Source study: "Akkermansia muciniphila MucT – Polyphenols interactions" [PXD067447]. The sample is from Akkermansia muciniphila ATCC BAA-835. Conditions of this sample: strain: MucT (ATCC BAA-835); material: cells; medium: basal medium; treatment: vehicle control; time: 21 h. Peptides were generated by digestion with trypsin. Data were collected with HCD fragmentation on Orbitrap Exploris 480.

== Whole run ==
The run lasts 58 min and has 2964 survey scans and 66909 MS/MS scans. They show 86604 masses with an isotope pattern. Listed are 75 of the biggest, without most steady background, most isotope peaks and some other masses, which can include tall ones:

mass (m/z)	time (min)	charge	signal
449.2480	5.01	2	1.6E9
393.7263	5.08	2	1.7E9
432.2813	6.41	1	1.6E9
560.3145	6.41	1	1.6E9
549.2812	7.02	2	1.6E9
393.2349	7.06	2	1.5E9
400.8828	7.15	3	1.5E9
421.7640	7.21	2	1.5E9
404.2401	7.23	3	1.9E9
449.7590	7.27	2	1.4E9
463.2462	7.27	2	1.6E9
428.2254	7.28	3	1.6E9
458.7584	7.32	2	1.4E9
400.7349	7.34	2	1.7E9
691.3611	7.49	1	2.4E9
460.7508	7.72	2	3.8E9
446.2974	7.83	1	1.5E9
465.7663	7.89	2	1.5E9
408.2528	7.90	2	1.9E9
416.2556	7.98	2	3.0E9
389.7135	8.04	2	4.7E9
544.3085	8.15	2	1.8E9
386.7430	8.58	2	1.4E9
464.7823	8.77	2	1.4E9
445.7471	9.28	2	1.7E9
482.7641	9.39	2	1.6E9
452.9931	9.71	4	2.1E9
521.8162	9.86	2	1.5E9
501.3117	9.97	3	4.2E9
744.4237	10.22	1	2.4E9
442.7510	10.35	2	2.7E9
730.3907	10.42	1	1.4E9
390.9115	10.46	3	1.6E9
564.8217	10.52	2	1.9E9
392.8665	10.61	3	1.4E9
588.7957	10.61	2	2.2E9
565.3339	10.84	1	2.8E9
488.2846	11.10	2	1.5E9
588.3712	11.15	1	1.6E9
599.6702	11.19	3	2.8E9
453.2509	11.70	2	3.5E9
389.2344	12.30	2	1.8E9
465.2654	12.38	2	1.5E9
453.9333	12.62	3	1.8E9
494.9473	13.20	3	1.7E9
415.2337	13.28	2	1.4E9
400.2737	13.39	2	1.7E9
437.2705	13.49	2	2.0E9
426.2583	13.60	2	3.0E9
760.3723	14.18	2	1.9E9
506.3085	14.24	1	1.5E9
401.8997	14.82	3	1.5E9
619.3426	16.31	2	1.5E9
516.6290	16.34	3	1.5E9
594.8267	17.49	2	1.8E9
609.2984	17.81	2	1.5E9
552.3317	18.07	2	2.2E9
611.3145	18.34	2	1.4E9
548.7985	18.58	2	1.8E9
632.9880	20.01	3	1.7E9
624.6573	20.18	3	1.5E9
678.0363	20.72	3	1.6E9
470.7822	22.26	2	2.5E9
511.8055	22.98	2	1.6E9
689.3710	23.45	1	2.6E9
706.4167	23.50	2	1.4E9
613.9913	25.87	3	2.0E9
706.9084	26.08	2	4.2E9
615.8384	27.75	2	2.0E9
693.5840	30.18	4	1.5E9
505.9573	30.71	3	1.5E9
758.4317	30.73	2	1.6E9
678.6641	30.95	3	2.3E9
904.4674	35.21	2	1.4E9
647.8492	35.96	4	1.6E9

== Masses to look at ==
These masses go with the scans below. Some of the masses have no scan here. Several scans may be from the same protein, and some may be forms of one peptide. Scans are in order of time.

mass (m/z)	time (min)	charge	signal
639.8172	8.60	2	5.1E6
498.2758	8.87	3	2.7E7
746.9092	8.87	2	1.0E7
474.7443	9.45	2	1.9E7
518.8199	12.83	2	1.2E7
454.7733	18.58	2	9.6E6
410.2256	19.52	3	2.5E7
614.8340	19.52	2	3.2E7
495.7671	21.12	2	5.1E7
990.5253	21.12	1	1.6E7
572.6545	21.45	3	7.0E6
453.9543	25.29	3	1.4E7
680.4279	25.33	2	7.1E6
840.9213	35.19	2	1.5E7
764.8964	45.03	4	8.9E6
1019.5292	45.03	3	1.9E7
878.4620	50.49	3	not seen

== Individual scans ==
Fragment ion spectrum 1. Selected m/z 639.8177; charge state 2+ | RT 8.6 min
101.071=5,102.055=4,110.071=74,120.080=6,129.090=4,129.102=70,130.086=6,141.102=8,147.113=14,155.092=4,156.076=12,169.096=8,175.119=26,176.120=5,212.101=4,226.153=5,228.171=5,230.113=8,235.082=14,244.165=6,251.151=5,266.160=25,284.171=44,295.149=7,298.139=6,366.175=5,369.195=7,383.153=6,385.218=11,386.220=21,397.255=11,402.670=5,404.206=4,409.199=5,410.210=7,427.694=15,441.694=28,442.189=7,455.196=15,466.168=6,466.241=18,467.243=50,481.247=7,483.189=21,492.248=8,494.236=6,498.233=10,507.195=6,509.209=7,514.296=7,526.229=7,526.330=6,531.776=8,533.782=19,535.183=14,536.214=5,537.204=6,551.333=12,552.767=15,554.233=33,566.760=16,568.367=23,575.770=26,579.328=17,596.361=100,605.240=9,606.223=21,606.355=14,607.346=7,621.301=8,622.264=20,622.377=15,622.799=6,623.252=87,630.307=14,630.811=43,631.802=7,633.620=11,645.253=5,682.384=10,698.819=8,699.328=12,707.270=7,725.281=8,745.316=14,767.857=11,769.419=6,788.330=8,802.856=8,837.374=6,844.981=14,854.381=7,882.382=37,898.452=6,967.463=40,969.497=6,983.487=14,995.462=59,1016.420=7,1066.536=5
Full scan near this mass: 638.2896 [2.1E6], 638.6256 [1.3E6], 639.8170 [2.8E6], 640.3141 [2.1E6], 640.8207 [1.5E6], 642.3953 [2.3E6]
Ions assigned: [(147.113, "y1"), (284.171, "y2"), (397.255, "y3"), (745.316, "b5"), (882.382, "b6"), (441.694, "b6++"), (995.462, "b7"), (498.233, "b7++"), (566.760, "b8++"), (129.102, "y1-H2O"), (130.086, "y1-NH3"), (266.160, "y2-H2O"), (854.381, "a6"), (967.463, "a7"), (630.811, "p-H2O++"), (110.071, "immonium H")]
Call: C[Propionamide]RNNWHIHK
Posterior probability: 0.35
Close rivals: anything else - 0.65
From: Carboxymuconolactone decarboxylase (Amuc_1806, B2UN13), if the peptide is right

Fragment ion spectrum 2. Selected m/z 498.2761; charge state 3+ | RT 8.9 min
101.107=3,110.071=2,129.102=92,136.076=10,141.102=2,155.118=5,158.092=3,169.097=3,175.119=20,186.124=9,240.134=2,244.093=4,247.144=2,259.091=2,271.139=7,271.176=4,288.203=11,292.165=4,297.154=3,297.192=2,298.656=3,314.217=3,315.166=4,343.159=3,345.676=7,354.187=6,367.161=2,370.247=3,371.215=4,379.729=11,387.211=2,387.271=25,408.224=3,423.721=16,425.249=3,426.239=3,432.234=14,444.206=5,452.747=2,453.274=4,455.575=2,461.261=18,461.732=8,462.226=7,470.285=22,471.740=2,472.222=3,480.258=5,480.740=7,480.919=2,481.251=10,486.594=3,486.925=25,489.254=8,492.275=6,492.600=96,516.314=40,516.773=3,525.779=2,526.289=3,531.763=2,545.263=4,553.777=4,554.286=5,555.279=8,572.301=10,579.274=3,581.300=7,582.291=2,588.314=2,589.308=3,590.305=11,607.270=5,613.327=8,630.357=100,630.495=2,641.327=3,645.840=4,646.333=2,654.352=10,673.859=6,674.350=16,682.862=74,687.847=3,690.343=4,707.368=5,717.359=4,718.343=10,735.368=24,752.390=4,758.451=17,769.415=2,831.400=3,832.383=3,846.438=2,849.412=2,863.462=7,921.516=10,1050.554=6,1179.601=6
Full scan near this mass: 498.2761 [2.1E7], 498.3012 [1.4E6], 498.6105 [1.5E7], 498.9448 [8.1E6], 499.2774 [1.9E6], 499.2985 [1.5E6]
Ions assigned: [(175.119, "y1"), (288.203, "y2"), (387.271, "y3"), (516.314, "y4"), (630.357, "y5"), (758.451, "y6"), (379.729, "y6++"), (921.516, "y7"), (461.261, "y7++"), (1050.554, "y8"), (525.779, "y8++"), (1179.601, "y9"), (590.305, "y9++"), (654.352, "y10++"), (682.862, "y11++"), (455.575, "y11+++"), (186.124, "b2"), (314.217, "b3"), (572.301, "b5"), (735.368, "b6"), (863.462, "b7"), (432.234, "b7++"), (489.254, "b8++"), (553.777, "b9++"), (158.092, "y1-NH3"), (271.176, "y2-NH3"), (370.247, "y3-NH3"), (613.327, "y5-NH3"), (371.215, "y6-NH3++"), (452.747, "y7-NH3++"), (516.773, "y8-H2O++"), (581.300, "y9-H2O++"), (645.840, "y10-NH3++"), (673.859, "y11-H2O++"), (674.350, "y11-NH3++"), (169.097, "b2-NH3"), (297.192, "b3-NH3"), (425.249, "b4-H2O"), (426.239, "b4-NH3"), (555.279, "b5-NH3"), (717.359, "b6-H2O"), (718.343, "b6-NH3"), (846.438, "b7-NH3"), (423.721, "b7-NH3++"), (480.740, "b8-NH3++"), (545.263, "b9-NH3++"), (101.107, "a1"), (707.368, "a6"), (492.275, "p-H2O+++"), (492.600, "p-NH3+++"), (244.093, "int. NE"), (259.091, "int. EE"), (292.165, "int. YK"), (297.154, "int. GKE-H2O"), (315.166, "int. GKE"), (343.159, "int. NEV"), (444.206, "int. GKEE"), (136.076, "immonium Y")]
Call: KGKEEYKNEVLR
Posterior probability: 0.99
From: Glycosyl transferase group 1 (Amuc_0442, B2UNG8)

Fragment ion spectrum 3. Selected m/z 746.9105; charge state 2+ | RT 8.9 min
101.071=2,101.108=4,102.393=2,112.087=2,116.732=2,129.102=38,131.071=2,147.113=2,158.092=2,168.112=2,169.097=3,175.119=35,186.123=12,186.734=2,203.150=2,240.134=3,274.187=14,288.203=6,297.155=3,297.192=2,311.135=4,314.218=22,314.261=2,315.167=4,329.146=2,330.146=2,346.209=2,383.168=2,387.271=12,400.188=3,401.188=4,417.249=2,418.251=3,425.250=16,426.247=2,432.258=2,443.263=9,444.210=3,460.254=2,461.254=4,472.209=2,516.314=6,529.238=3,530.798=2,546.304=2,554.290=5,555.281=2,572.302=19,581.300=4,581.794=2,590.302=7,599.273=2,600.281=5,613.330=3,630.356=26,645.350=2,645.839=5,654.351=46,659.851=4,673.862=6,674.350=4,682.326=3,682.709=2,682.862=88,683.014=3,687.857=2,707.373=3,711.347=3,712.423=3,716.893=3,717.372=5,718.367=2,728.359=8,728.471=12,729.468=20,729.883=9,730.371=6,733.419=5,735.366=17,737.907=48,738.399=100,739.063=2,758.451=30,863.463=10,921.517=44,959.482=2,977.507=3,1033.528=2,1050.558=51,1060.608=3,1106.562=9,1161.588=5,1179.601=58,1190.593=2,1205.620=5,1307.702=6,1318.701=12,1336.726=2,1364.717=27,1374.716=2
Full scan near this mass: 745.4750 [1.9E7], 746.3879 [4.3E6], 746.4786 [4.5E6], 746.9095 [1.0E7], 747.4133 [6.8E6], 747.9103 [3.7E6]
Same neutral mass as scan 2, at another charge and at about the same time. Recurring here: scan 2's y5, y6, y7, y8, y9, y9++, y10++ and y11++.
Ions assigned: [(175.119, "y1"), (288.203, "y2"), (387.271, "y3"), (516.314, "y4"), (630.356, "y5"), (758.451, "y6"), (921.517, "y7"), (1050.558, "y8"), (1179.601, "y9"), (590.302, "y9++"), (1307.702, "y10"), (654.351, "y10++"), (1364.717, "y11"), (682.862, "y11++"), (186.123, "b2"), (314.218, "b3"), (443.263, "b4"), (572.302, "b5"), (735.366, "b6"), (863.463, "b7"), (977.507, "b8"), (1205.620, "b10"), (1318.701, "b11"), (659.851, "b11++"), (158.092, "y1-NH3"), (613.330, "y5-NH3"), (1033.528, "y8-NH3"), (1161.588, "y9-H2O"), (581.300, "y9-H2O++"), (581.794, "y9-NH3++"), (645.350, "y10-H2O++"), (645.839, "y10-NH3++"), (673.862, "y11-H2O++"), (674.350, "y11-NH3++"), (168.112, "b2-H2O"), (169.097, "b2-NH3"), (297.192, "b3-NH3"), (425.250, "b4-H2O"), (554.290, "b5-H2O"), (555.281, "b5-NH3"), (101.108, "a1"), (707.373, "a6"), (737.907, "p-H2O++"), (738.399, "p-NH3++"), (297.155, "int. GKE-H2O"), (315.167, "int. GKE"), (444.210, "int. GKEE"), (112.087, "immonium R-NH3")]
Call: KGKEEYKNEVLR
Posterior probability: 0.99
From: Glycosyl transferase group 1 (Amuc_0442, B2UNG8)

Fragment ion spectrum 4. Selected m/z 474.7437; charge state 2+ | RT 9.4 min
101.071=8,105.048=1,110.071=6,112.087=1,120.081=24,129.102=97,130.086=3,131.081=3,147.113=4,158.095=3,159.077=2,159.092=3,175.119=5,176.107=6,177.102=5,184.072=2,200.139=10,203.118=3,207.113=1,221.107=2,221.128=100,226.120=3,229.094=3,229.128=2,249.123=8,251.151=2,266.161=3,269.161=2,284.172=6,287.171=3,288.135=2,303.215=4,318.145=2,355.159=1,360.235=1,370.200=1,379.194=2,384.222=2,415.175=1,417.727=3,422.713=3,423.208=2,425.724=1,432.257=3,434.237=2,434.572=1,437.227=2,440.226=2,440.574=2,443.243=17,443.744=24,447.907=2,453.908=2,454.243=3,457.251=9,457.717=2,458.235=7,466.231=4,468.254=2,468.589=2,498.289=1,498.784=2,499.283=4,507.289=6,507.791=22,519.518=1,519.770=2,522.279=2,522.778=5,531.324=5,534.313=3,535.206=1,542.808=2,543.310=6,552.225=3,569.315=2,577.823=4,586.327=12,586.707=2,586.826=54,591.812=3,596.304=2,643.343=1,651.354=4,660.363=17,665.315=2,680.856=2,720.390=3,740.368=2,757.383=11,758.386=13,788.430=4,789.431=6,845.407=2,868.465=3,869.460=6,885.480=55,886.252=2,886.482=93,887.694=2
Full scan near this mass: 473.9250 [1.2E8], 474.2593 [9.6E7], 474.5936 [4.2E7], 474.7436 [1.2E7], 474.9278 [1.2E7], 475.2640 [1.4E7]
Ions assigned: [(147.113, "y1"), (284.172, "y2"), (534.313, "y4"), (720.390, "y5"), (417.727, "y6++"), (229.094, "b2"), (415.175, "b3"), (552.225, "b4"), (665.315, "b5"), (129.102, "y1-H2O"), (130.086, "y1-NH3"), (266.161, "y2-H2O"), (535.206, "b4-NH3"), (466.231, "p-NH3++"), (110.071, "immonium H"), (159.092, "immonium W")]
Call: NNWHIHK
Posterior probability: 0.90
From: Carboxymuconolactone decarboxylase (Amuc_1806, B2UN13)
Likely interfering peptide: TFSAKPQEVERK (3+, m/z 473.93): b2 249.123, y2 303.215, y3 432.257, y4 531.324, y5 660.363, y6 788.430, y7 885.480

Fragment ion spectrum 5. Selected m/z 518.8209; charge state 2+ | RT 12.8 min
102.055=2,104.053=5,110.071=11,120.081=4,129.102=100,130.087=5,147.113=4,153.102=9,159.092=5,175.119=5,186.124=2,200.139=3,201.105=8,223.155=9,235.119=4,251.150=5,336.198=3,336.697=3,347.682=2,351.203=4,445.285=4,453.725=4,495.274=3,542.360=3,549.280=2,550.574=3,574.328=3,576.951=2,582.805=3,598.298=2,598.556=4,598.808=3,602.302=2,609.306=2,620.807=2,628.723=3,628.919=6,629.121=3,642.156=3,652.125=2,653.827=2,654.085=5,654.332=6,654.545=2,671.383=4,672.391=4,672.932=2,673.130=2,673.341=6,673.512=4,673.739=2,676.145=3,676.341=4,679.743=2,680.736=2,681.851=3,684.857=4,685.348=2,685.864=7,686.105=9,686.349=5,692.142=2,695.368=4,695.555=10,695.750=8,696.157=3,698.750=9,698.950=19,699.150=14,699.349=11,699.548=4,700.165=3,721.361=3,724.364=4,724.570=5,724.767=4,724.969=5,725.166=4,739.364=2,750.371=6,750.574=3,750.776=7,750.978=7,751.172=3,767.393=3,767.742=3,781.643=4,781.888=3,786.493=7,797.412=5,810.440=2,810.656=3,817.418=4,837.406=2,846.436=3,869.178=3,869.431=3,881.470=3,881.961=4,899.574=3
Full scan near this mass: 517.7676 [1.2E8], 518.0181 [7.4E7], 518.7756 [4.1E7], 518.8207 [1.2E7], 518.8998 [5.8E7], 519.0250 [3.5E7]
Ions assigned: [(147.113, "y1"), (542.360, "y5"), (786.493, "y7"), (899.574, "y8"), (251.150, "b2"), (495.274, "b4"), (129.102, "y1-H2O"), (130.087, "y1-NH3"), (223.155, "a2"), (104.053, "immonium M"), (110.071, "immonium H")]
Call: HILMPIGKK
Posterior probability: 0.90
From: Glycosyl transferase group 1 (Amuc_0442, B2UNG8)

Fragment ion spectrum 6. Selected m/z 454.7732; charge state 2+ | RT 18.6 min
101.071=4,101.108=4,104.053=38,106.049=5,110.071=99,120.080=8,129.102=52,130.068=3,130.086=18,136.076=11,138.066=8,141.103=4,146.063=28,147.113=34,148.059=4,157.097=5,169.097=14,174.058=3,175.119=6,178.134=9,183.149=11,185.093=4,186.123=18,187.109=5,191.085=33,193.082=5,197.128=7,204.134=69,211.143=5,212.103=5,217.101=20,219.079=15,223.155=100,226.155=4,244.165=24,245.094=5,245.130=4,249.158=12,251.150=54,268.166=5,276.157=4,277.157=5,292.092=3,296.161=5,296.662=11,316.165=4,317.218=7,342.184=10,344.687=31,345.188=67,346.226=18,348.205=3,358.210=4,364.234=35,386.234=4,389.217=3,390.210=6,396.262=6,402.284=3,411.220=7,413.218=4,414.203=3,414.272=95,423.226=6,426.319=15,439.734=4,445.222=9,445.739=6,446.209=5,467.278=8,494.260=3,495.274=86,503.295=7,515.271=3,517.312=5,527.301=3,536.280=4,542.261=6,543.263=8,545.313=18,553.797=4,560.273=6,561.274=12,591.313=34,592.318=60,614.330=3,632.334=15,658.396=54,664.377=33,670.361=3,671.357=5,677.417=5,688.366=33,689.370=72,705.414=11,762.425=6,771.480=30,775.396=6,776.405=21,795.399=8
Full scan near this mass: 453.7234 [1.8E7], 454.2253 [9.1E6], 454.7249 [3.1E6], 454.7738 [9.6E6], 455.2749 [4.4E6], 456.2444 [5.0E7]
Compared with scan 5, this peptide measures about 128.10 Da lighter. Recurring here: scan 5's b2, b4 and y1. Shifted by that mass: that scan's y5 to 414.272 (y4 here), y7 to 658.396 (y6 here), y8 to 771.480 (y7 here).
Ions assigned: [(147.113, "y1"), (204.134, "y2"), (317.218, "y3"), (414.272, "y4"), (545.313, "y5"), (658.396, "y6"), (771.480, "y7"), (251.150, "b2"), (364.234, "b3"), (495.274, "b4"), (705.414, "b6"), (762.425, "b7"), (129.102, "y1-H2O"), (130.086, "y1-NH3"), (186.123, "y2-H2O"), (187.109, "y2-NH3"), (396.262, "y4-H2O"), (346.226, "b3-H2O"), (223.155, "a2"), (467.278, "a4"), (677.417, "a6"), (183.149, "int. PI-CO"), (211.143, "int. PI"), (245.130, "int. LM"), (268.166, "int. PIG"), (342.184, "int. LMP"), (101.108, "immonium K"), (104.053, "immonium M"), (110.071, "immonium H")]
Call: HILMPIGK
Posterior probability: 0.99
From: Glycosyl transferase group 1 (Amuc_0442, B2UNG8)
Likely interfering peptide: MSPPAFEK (2+, m/z 453.72): b2 219.079, y2 276.157, y3 423.226, y4 494.260, y5 591.313, y6 688.366, y7 775.396

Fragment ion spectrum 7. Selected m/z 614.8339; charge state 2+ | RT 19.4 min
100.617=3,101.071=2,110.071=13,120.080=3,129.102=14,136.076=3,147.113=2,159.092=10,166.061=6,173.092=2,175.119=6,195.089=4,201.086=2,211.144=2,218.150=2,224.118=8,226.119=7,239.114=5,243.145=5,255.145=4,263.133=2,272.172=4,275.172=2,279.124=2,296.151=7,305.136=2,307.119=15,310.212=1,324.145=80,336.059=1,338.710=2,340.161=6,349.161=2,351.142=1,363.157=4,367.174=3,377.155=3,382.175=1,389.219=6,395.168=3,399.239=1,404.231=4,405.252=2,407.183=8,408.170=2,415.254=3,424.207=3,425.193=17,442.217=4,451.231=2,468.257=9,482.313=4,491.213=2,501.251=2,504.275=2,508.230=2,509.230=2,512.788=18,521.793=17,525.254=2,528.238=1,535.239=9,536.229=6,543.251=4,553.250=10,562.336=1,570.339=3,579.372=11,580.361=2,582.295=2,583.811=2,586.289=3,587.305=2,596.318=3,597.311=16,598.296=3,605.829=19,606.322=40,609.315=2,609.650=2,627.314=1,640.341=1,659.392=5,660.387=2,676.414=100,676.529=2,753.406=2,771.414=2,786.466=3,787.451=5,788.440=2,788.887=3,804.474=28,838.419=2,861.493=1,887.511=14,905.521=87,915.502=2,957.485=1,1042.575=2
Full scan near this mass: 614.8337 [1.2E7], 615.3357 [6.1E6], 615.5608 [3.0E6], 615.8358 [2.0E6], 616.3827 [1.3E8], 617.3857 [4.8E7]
Ions assigned: [(175.119, "y1"), (272.172, "y2"), (482.313, "y4"), (676.414, "y6"), (338.710, "y6++"), (804.474, "y7"), (905.521, "y8"), (1042.575, "y9"), (521.793, "y9++"), (324.145, "b2"), (425.193, "b3"), (553.250, "b4"), (255.145, "y2-NH3"), (562.336, "y5-NH3"), (659.392, "y6-NH3"), (787.451, "y7-NH3"), (887.511, "y8-H2O"), (512.788, "y9-H2O++"), (407.183, "b3-H2O"), (535.239, "b4-H2O"), (536.229, "b4-NH3"), (296.151, "a2"), (525.254, "a4"), (605.829, "p-H2O++"), (606.322, "p-NH3++"), (211.144, "int. PL"), (226.119, "int. QP"), (239.114, "int. HT"), (349.161, "int. HTQ-H2O"), (367.174, "int. HTQ"), (405.252, "int. PPPL"), (101.071, "immonium Q"), (110.071, "immonium H"), (159.092, "immonium W")]
Call: WHTQPPPLPR
Posterior probability: 0.99
From: Glycosyl transferase group 1 (Amuc_0442, B2UNG8)

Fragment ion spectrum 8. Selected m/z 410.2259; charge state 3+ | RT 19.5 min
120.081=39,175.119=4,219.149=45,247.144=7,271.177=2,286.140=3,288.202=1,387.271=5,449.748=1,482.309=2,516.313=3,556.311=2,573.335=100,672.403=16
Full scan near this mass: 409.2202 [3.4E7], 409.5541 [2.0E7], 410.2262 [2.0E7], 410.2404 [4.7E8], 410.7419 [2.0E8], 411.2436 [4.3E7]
Ions assigned: [(175.119, "y1"), (482.309, "y4")]
Call: WHTQPPPLPR
Posterior probability: 0.60
Close rivals: anything else - 0.40
From: Glycosyl transferase group 1 (Amuc_0442, B2UNG8), if the peptide is right
Likely interfering peptide: FVGEVIR (2+, m/z 410.24): b2 247.144, y2 288.202, y3 387.271, y4 516.313, y5 573.335, y6 672.403

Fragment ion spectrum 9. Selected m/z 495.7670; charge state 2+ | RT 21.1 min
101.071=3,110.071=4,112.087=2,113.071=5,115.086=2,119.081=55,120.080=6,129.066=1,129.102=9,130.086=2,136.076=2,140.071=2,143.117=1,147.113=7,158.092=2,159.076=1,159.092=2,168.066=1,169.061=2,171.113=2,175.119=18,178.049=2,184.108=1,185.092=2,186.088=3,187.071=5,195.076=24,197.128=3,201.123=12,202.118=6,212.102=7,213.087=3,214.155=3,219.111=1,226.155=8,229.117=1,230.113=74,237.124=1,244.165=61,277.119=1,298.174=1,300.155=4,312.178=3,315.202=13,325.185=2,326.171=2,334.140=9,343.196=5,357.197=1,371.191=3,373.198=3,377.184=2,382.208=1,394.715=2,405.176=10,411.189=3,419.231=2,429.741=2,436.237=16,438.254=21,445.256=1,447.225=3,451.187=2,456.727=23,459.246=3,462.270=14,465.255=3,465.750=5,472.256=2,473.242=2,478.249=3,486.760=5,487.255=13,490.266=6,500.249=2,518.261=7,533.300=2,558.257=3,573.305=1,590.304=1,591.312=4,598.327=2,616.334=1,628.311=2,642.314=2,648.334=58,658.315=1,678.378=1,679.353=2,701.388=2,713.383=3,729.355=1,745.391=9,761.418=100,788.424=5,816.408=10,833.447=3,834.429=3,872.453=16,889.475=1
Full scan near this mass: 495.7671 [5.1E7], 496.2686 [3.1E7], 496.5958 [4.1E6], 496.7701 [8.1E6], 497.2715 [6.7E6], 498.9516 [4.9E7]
Ions assigned: [(147.113, "y1"), (244.165, "y2"), (315.202, "y3"), (462.270, "y4"), (591.312, "y5"), (648.334, "y6"), (761.418, "y7"), (889.475, "y8"), (230.113, "b2"), (343.196, "b3"), (129.102, "y1-H2O"), (130.086, "y1-NH3"), (226.155, "y2-H2O"), (298.174, "y3-NH3"), (573.305, "y5-H2O"), (872.453, "y8-NH3"), (436.237, "y8-H2O++"), (212.102, "b2-H2O"), (213.087, "b2-NH3"), (325.185, "b3-H2O"), (326.171, "b3-NH3"), (382.208, "b4-H2O"), (658.315, "b6-H2O"), (729.355, "b7-H2O"), (202.118, "a2"), (486.760, "p-H2O++"), (487.255, "p-NH3++"), (143.117, "int. LG-CO"), (159.076, "int. GE-CO"), (169.061, "int. GE-H2O"), (171.113, "int. LG"), (187.071, "int. GE"), (219.111, "int. FA"), (277.119, "int. EF"), (300.155, "int. LGE"), (334.140, "int. GEF"), (405.176, "int. GEFA"), (447.225, "int. LGEF"), (101.071, "immonium Q"), (120.080, "immonium F")]
Call: TQLGEFAPK
Posterior probability: 0.99
From: Carboxymuconolactone decarboxylase (Amuc_1806, B2UN13)

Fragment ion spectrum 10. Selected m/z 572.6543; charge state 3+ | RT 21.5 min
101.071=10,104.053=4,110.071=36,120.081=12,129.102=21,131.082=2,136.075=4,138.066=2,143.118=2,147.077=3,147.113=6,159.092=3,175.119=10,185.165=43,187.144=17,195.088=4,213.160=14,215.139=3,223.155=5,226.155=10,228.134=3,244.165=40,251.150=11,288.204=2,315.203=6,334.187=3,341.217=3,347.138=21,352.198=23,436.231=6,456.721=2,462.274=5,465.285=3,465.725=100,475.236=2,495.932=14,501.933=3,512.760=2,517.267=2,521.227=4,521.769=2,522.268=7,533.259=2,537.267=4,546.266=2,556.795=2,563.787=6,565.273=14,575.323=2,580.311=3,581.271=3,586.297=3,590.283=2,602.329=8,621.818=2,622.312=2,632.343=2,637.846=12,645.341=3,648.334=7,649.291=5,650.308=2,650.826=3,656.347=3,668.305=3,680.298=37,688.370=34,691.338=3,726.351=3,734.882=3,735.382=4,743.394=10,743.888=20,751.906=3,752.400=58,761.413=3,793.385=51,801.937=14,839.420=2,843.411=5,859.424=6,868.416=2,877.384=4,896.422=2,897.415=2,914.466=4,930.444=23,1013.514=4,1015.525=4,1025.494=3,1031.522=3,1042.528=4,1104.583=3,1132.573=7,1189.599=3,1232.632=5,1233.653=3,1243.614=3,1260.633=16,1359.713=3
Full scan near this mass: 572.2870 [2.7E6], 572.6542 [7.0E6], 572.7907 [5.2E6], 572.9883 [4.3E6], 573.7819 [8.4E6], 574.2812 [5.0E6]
Against scan 9, the neutral mass is about 725.42 Da heavier. The peaks in common include that scan's y1, y2, y3, y4, y6 and y7.
Ions assigned: [(147.113, "y1"), (244.165, "y2"), (315.203, "y3"), (462.274, "y4"), (648.334, "y6"), (761.413, "y7"), (602.329, "y11++"), (637.846, "y12++"), (688.370, "y13++"), (752.400, "y14++"), (501.933, "y14+++"), (801.937, "y15++"), (213.160, "b2"), (341.217, "b3"), (129.102, "y1-H2O"), (226.155, "y2-H2O"), (743.888, "y14-NH3++"), (185.165, "a2"), (101.071, "immonium Q"), (120.081, "immonium F")]
Call: IVQTAGRTQLGEFAPK
Posterior probability: 0.99
From: Carboxymuconolactone decarboxylase (Amuc_1806, B2UN13)
Likely interfering peptide: LCSHIHFPMQSGSDR (3+, m/z 572.26): y1 175.119, y5 521.227, y6 649.291, b6 691.338, y8 877.384

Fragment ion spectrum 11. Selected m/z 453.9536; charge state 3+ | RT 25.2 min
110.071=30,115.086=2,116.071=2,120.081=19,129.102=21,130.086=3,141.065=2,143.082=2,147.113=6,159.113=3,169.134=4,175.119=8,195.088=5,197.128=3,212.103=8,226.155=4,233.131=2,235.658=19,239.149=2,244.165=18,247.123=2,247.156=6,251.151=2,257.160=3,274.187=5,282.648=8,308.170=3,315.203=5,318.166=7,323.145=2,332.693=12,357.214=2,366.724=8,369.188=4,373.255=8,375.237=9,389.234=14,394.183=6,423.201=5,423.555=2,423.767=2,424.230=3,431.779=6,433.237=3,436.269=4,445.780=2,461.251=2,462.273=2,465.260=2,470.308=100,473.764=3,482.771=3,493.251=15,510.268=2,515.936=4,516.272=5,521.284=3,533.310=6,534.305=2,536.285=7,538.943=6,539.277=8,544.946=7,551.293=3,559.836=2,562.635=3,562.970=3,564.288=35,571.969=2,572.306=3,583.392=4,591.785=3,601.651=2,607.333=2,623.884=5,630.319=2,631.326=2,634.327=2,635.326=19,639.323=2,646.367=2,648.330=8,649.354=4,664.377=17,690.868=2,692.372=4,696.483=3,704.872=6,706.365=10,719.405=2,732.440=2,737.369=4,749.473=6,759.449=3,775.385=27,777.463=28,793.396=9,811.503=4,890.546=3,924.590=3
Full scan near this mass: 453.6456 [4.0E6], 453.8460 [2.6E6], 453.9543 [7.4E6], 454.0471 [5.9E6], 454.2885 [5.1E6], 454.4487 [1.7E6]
Ions assigned: [(175.119, "y1"), (274.187, "y2"), (373.255, "y3"), (470.308, "y4"), (235.658, "y4++"), (583.392, "y5"), (696.483, "y6"), (811.503, "y7"), (924.590, "y8"), (559.836, "y10++"), (623.884, "y11++"), (436.269, "b4"), (664.377, "b6"), (332.693, "b6++"), (777.463, "b7"), (389.234, "b7++"), (890.546, "b8"), (445.780, "b8++"), (257.160, "y2-NH3"), (646.367, "b6-H2O"), (759.449, "b7-H2O"), (308.170, "int. GHL"), (423.201, "int. GHLD"), (110.071, "immonium H")]
Call: LKGHLDLIPVVR
Posterior probability: 0.99
From: Glycosyl transferase group 1 (Amuc_0442, B2UNG8)
Likely interfering peptide: VRQHTDKVDCLLHSVAFAPK (5+, m/z 453.65): y1 147.113, y2 244.165, y3 315.203, y4 462.273, y5 533.310, y7 719.405, b6 737.369

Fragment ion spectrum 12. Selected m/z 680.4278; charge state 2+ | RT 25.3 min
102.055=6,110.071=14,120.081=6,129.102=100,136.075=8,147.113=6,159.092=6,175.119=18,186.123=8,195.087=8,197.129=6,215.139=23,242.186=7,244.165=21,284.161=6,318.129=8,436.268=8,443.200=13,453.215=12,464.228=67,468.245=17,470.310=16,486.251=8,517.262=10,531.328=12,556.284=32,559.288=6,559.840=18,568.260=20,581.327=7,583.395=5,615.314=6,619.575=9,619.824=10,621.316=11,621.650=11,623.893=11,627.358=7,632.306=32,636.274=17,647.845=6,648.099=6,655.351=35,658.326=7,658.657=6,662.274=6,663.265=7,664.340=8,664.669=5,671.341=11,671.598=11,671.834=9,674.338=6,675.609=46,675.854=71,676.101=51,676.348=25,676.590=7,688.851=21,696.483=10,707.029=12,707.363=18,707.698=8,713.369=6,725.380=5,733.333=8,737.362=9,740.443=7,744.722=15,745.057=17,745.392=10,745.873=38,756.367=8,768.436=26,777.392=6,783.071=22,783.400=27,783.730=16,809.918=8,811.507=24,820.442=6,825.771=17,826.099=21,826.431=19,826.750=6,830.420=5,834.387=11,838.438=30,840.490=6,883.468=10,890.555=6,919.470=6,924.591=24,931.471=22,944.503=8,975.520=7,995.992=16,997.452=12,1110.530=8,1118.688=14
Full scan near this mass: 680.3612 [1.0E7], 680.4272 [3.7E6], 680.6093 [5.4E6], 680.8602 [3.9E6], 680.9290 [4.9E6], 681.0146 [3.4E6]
The same neutral mass as scan 11, at another charge and at about the same time. Recurring here: scan 11's y1, y4, y5, y6, y7, y8, y10++ and y11++.
Ions assigned: [(175.119, "y1"), (470.310, "y4"), (583.395, "y5"), (696.483, "y6"), (811.507, "y7"), (924.591, "y8"), (531.328, "y9++"), (559.840, "y10++"), (623.893, "y11++"), (242.186, "b2"), (436.268, "b4"), (890.555, "b8"), (110.071, "immonium H")]
Call: LKGHLDLIPVVR
Posterior probability: 0.90
From: Glycosyl transferase group 1 (Amuc_0442, B2UNG8)
Likely interfering peptide: RGDNLVIIADGKNKILYTTDGSEPK (4+, m/z 680.12): y1 147.113, y2 244.165, b4 443.200, y5 517.262, b5 556.284, b6 655.351, b7 768.436, y8 834.387, y9 997.452, y10 1110.530

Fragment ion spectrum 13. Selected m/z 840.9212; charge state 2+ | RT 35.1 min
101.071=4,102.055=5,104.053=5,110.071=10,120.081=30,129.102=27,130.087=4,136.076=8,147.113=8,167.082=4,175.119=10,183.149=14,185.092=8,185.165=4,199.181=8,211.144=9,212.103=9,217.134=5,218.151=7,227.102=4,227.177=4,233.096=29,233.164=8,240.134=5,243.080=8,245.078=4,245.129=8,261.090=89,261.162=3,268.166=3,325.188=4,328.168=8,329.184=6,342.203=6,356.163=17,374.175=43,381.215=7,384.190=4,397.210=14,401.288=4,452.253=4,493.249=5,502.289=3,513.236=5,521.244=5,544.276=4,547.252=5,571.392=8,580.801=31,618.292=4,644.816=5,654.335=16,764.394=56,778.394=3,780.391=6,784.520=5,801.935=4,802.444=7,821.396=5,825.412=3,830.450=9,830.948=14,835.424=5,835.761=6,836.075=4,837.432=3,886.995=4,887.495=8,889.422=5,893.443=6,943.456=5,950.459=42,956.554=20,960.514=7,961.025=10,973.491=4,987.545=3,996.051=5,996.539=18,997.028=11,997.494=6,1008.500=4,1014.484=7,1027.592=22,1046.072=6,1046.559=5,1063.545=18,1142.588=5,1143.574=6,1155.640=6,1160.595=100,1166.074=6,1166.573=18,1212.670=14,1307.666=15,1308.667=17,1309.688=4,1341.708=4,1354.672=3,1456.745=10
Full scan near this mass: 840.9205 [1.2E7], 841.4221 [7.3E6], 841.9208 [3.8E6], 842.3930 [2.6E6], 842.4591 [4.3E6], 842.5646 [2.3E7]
Ions assigned: [(147.113, "y1"), (218.151, "y2"), (381.215, "y3"), (452.253, "y4"), (764.394, "y7"), (893.443, "y8"), (950.459, "y9"), (1063.545, "y10"), (1160.595, "y11"), (580.801, "y11++"), (1307.666, "y12"), (654.335, "y12++"), (261.090, "b2"), (374.175, "b3"), (521.244, "b4"), (618.292, "b5"), (129.102, "y1-H2O"), (130.087, "y1-NH3"), (1142.588, "y11-H2O"), (1143.574, "y11-NH3"), (243.080, "b2-H2O"), (356.163, "b3-H2O"), (102.055, "a1"), (233.096, "a2"), (493.249, "a4"), (183.149, "int. PL-CO"), (211.144, "int. PL"), (212.103, "int. PN"), (217.134, "int. FP-CO"), (227.102, "int. EP"), (233.164, "int. IF-CO"), (245.129, "int. FP"), (261.162, "int. IF"), (268.166, "int. PLG"), (384.190, "int. PNTA"), (397.210, "int. PLGE"), (547.252, "int. PNTAY"), (104.053, "immonium M"), (120.081, "immonium F"), (136.076, "immonium Y"), (1308.667, "y12 isotope")]
Call: EMIFPLGEPNTAYAK
Posterior probability: 0.99
From: Carboxymuconolactone decarboxylase (Amuc_1806, B2UN13)

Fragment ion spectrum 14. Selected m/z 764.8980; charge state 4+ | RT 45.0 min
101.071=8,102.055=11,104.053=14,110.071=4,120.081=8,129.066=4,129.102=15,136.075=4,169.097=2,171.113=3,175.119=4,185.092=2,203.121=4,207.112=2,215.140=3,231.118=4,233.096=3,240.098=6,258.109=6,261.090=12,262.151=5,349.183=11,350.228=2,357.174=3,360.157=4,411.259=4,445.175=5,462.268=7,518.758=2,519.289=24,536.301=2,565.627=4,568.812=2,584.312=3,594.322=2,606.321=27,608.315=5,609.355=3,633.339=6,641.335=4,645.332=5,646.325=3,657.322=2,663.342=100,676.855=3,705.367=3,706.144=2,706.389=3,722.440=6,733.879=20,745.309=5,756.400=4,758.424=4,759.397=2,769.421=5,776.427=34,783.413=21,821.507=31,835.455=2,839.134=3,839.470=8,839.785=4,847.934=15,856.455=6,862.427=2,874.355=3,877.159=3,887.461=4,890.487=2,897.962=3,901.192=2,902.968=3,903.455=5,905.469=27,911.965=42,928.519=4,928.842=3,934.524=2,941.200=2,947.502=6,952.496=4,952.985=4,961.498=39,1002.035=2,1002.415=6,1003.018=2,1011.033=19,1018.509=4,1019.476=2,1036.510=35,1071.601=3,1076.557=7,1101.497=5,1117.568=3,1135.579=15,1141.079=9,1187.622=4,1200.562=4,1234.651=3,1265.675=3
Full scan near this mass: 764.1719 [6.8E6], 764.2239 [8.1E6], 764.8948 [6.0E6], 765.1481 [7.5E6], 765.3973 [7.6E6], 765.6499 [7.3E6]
Ions assigned: [(175.119, "y1"), (262.151, "y2"), (349.183, "y3"), (462.268, "y4"), (519.289, "y5"), (606.321, "y6"), (663.342, "y7"), (776.427, "y8"), (905.469, "y9"), (1036.510, "y10"), (518.758, "y10++"), (1135.579, "y11"), (1234.651, "y12"), (862.427, "y25+++"), (609.355, "b5"), (722.440, "b6"), (821.507, "b7"), (411.259, "b7++"), (1265.675, "b11"), (633.339, "b11++"), (676.855, "b12++"), (705.367, "b13++"), (733.879, "b14++"), (783.413, "b15++"), (847.934, "b16++"), (565.627, "b16+++"), (911.965, "b17++"), (608.315, "b17+++"), (961.498, "b18++"), (641.335, "b18+++"), (1011.033, "b19++"), (1076.557, "b20++"), (1141.079, "b21++"), (645.332, "y7-H2O"), (759.397, "y8-NH3"), (887.461, "y9-H2O"), (1018.509, "y10-H2O"), (1019.476, "y10-NH3"), (1117.568, "y11-H2O"), (952.496, "b18-H2O++"), (952.985, "b18-NH3++"), (1002.035, "b19-H2O++"), (171.113, "int. LG"), (185.092, "int. PS"), (203.121, "int. VM-CO"), (231.118, "int. VM"), (233.096, "int. ME-CO"), (240.098, "int. EQ-H2O"), (258.109, "int. EQ"), (261.090, "int. ME"), (357.174, "int. VEQ"), (360.157, "int. VME"), (445.175, "int. PSME"), (101.071, "immonium Q"), (102.055, "immonium E"), (104.053, "immonium M"), (110.071, "immonium H")]
Call: MKIVHLVPSMESGGVEQVVMELGSGLSSR
Posterior probability: 0.98
From: Glycosyl transferase group 1 (Amuc_0442, B2UNG8)

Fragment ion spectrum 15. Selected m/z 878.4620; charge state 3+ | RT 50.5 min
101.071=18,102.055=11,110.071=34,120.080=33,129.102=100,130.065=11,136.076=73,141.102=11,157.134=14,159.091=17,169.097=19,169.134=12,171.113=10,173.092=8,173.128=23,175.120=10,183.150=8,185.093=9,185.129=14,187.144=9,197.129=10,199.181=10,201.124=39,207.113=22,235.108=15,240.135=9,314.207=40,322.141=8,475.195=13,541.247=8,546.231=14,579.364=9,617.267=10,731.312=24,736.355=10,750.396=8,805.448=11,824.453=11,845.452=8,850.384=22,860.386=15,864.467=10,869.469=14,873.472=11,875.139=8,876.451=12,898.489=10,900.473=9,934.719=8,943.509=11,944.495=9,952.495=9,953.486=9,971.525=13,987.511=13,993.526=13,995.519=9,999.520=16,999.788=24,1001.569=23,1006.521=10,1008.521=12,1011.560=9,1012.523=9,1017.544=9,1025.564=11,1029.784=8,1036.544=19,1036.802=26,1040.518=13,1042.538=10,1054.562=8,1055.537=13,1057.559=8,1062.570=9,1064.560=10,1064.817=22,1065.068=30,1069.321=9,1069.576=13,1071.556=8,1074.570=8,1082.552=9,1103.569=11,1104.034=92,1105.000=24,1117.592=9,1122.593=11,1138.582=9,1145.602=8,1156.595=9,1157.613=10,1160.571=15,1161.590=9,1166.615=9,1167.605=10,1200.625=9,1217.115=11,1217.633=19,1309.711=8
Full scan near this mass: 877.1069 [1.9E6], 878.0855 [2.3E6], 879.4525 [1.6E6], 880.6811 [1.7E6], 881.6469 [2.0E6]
Ions assigned: no ion series assigned
Call: unknown

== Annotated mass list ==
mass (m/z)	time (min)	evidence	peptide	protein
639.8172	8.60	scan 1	C[Propionamide]RNNWHIHK (only a guess)	Carboxymuconolactone decarboxylase (B2UN13), if the peptide is right
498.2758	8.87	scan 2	KGKEEYKNEVLR	Glycosyl transferase group 1 (B2UNG8)
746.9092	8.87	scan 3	KGKEEYKNEVLR	Glycosyl transferase group 1 (B2UNG8)
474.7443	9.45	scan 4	NNWHIHK	Carboxymuconolactone decarboxylase (B2UN13)
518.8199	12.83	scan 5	HILMPIGKK	Glycosyl transferase group 1 (B2UNG8)
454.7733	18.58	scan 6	HILMPIGK	Glycosyl transferase group 1 (B2UNG8)
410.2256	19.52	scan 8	WHTQPPPLPR (uncertain)	Glycosyl transferase group 1 (B2UNG8), if the peptide is right
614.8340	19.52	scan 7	WHTQPPPLPR	Glycosyl transferase group 1 (B2UNG8)
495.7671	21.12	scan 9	TQLGEFAPK	Carboxymuconolactone decarboxylase (B2UN13)
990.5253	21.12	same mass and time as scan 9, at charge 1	TQLGEFAPK	Carboxymuconolactone decarboxylase (B2UN13)
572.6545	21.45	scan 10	IVQTAGRTQLGEFAPK	Carboxymuconolactone decarboxylase (B2UN13)
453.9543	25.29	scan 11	LKGHLDLIPVVR	Glycosyl transferase group 1 (B2UNG8)
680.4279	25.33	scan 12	LKGHLDLIPVVR	Glycosyl transferase group 1 (B2UNG8)
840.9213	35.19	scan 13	EMIFPLGEPNTAYAK	Carboxymuconolactone decarboxylase (B2UN13)
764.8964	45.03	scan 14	MKIVHLVPSMESGGVEQVVMELGSGLSSR	Glycosyl transferase group 1 (B2UNG8)
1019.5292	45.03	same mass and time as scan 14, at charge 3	MKIVHLVPSMESGGVEQVVMELGSGLSSR	Glycosyl transferase group 1 (B2UNG8)
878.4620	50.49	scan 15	no label	-

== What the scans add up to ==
- Scans 2, 3, 5, 6, 7, 11, 12 and 14: 6 peptides of Glycosyl transferase group 1 (Amuc_0442, B2UNG8). These scans cover residues 1-29, 53-61, 204-215, 234-245 and 335-344 of its 370 residues. Scan 8 may belong here too.
- Scans 4, 9, 10 and 13: 4 peptides of Carboxymuconolactone decarboxylase (Amuc_1806, B2UN13). These scans cover residues 6-21, 124-138 and 167-173 of its 255 residues. Scan 1 may belong here too.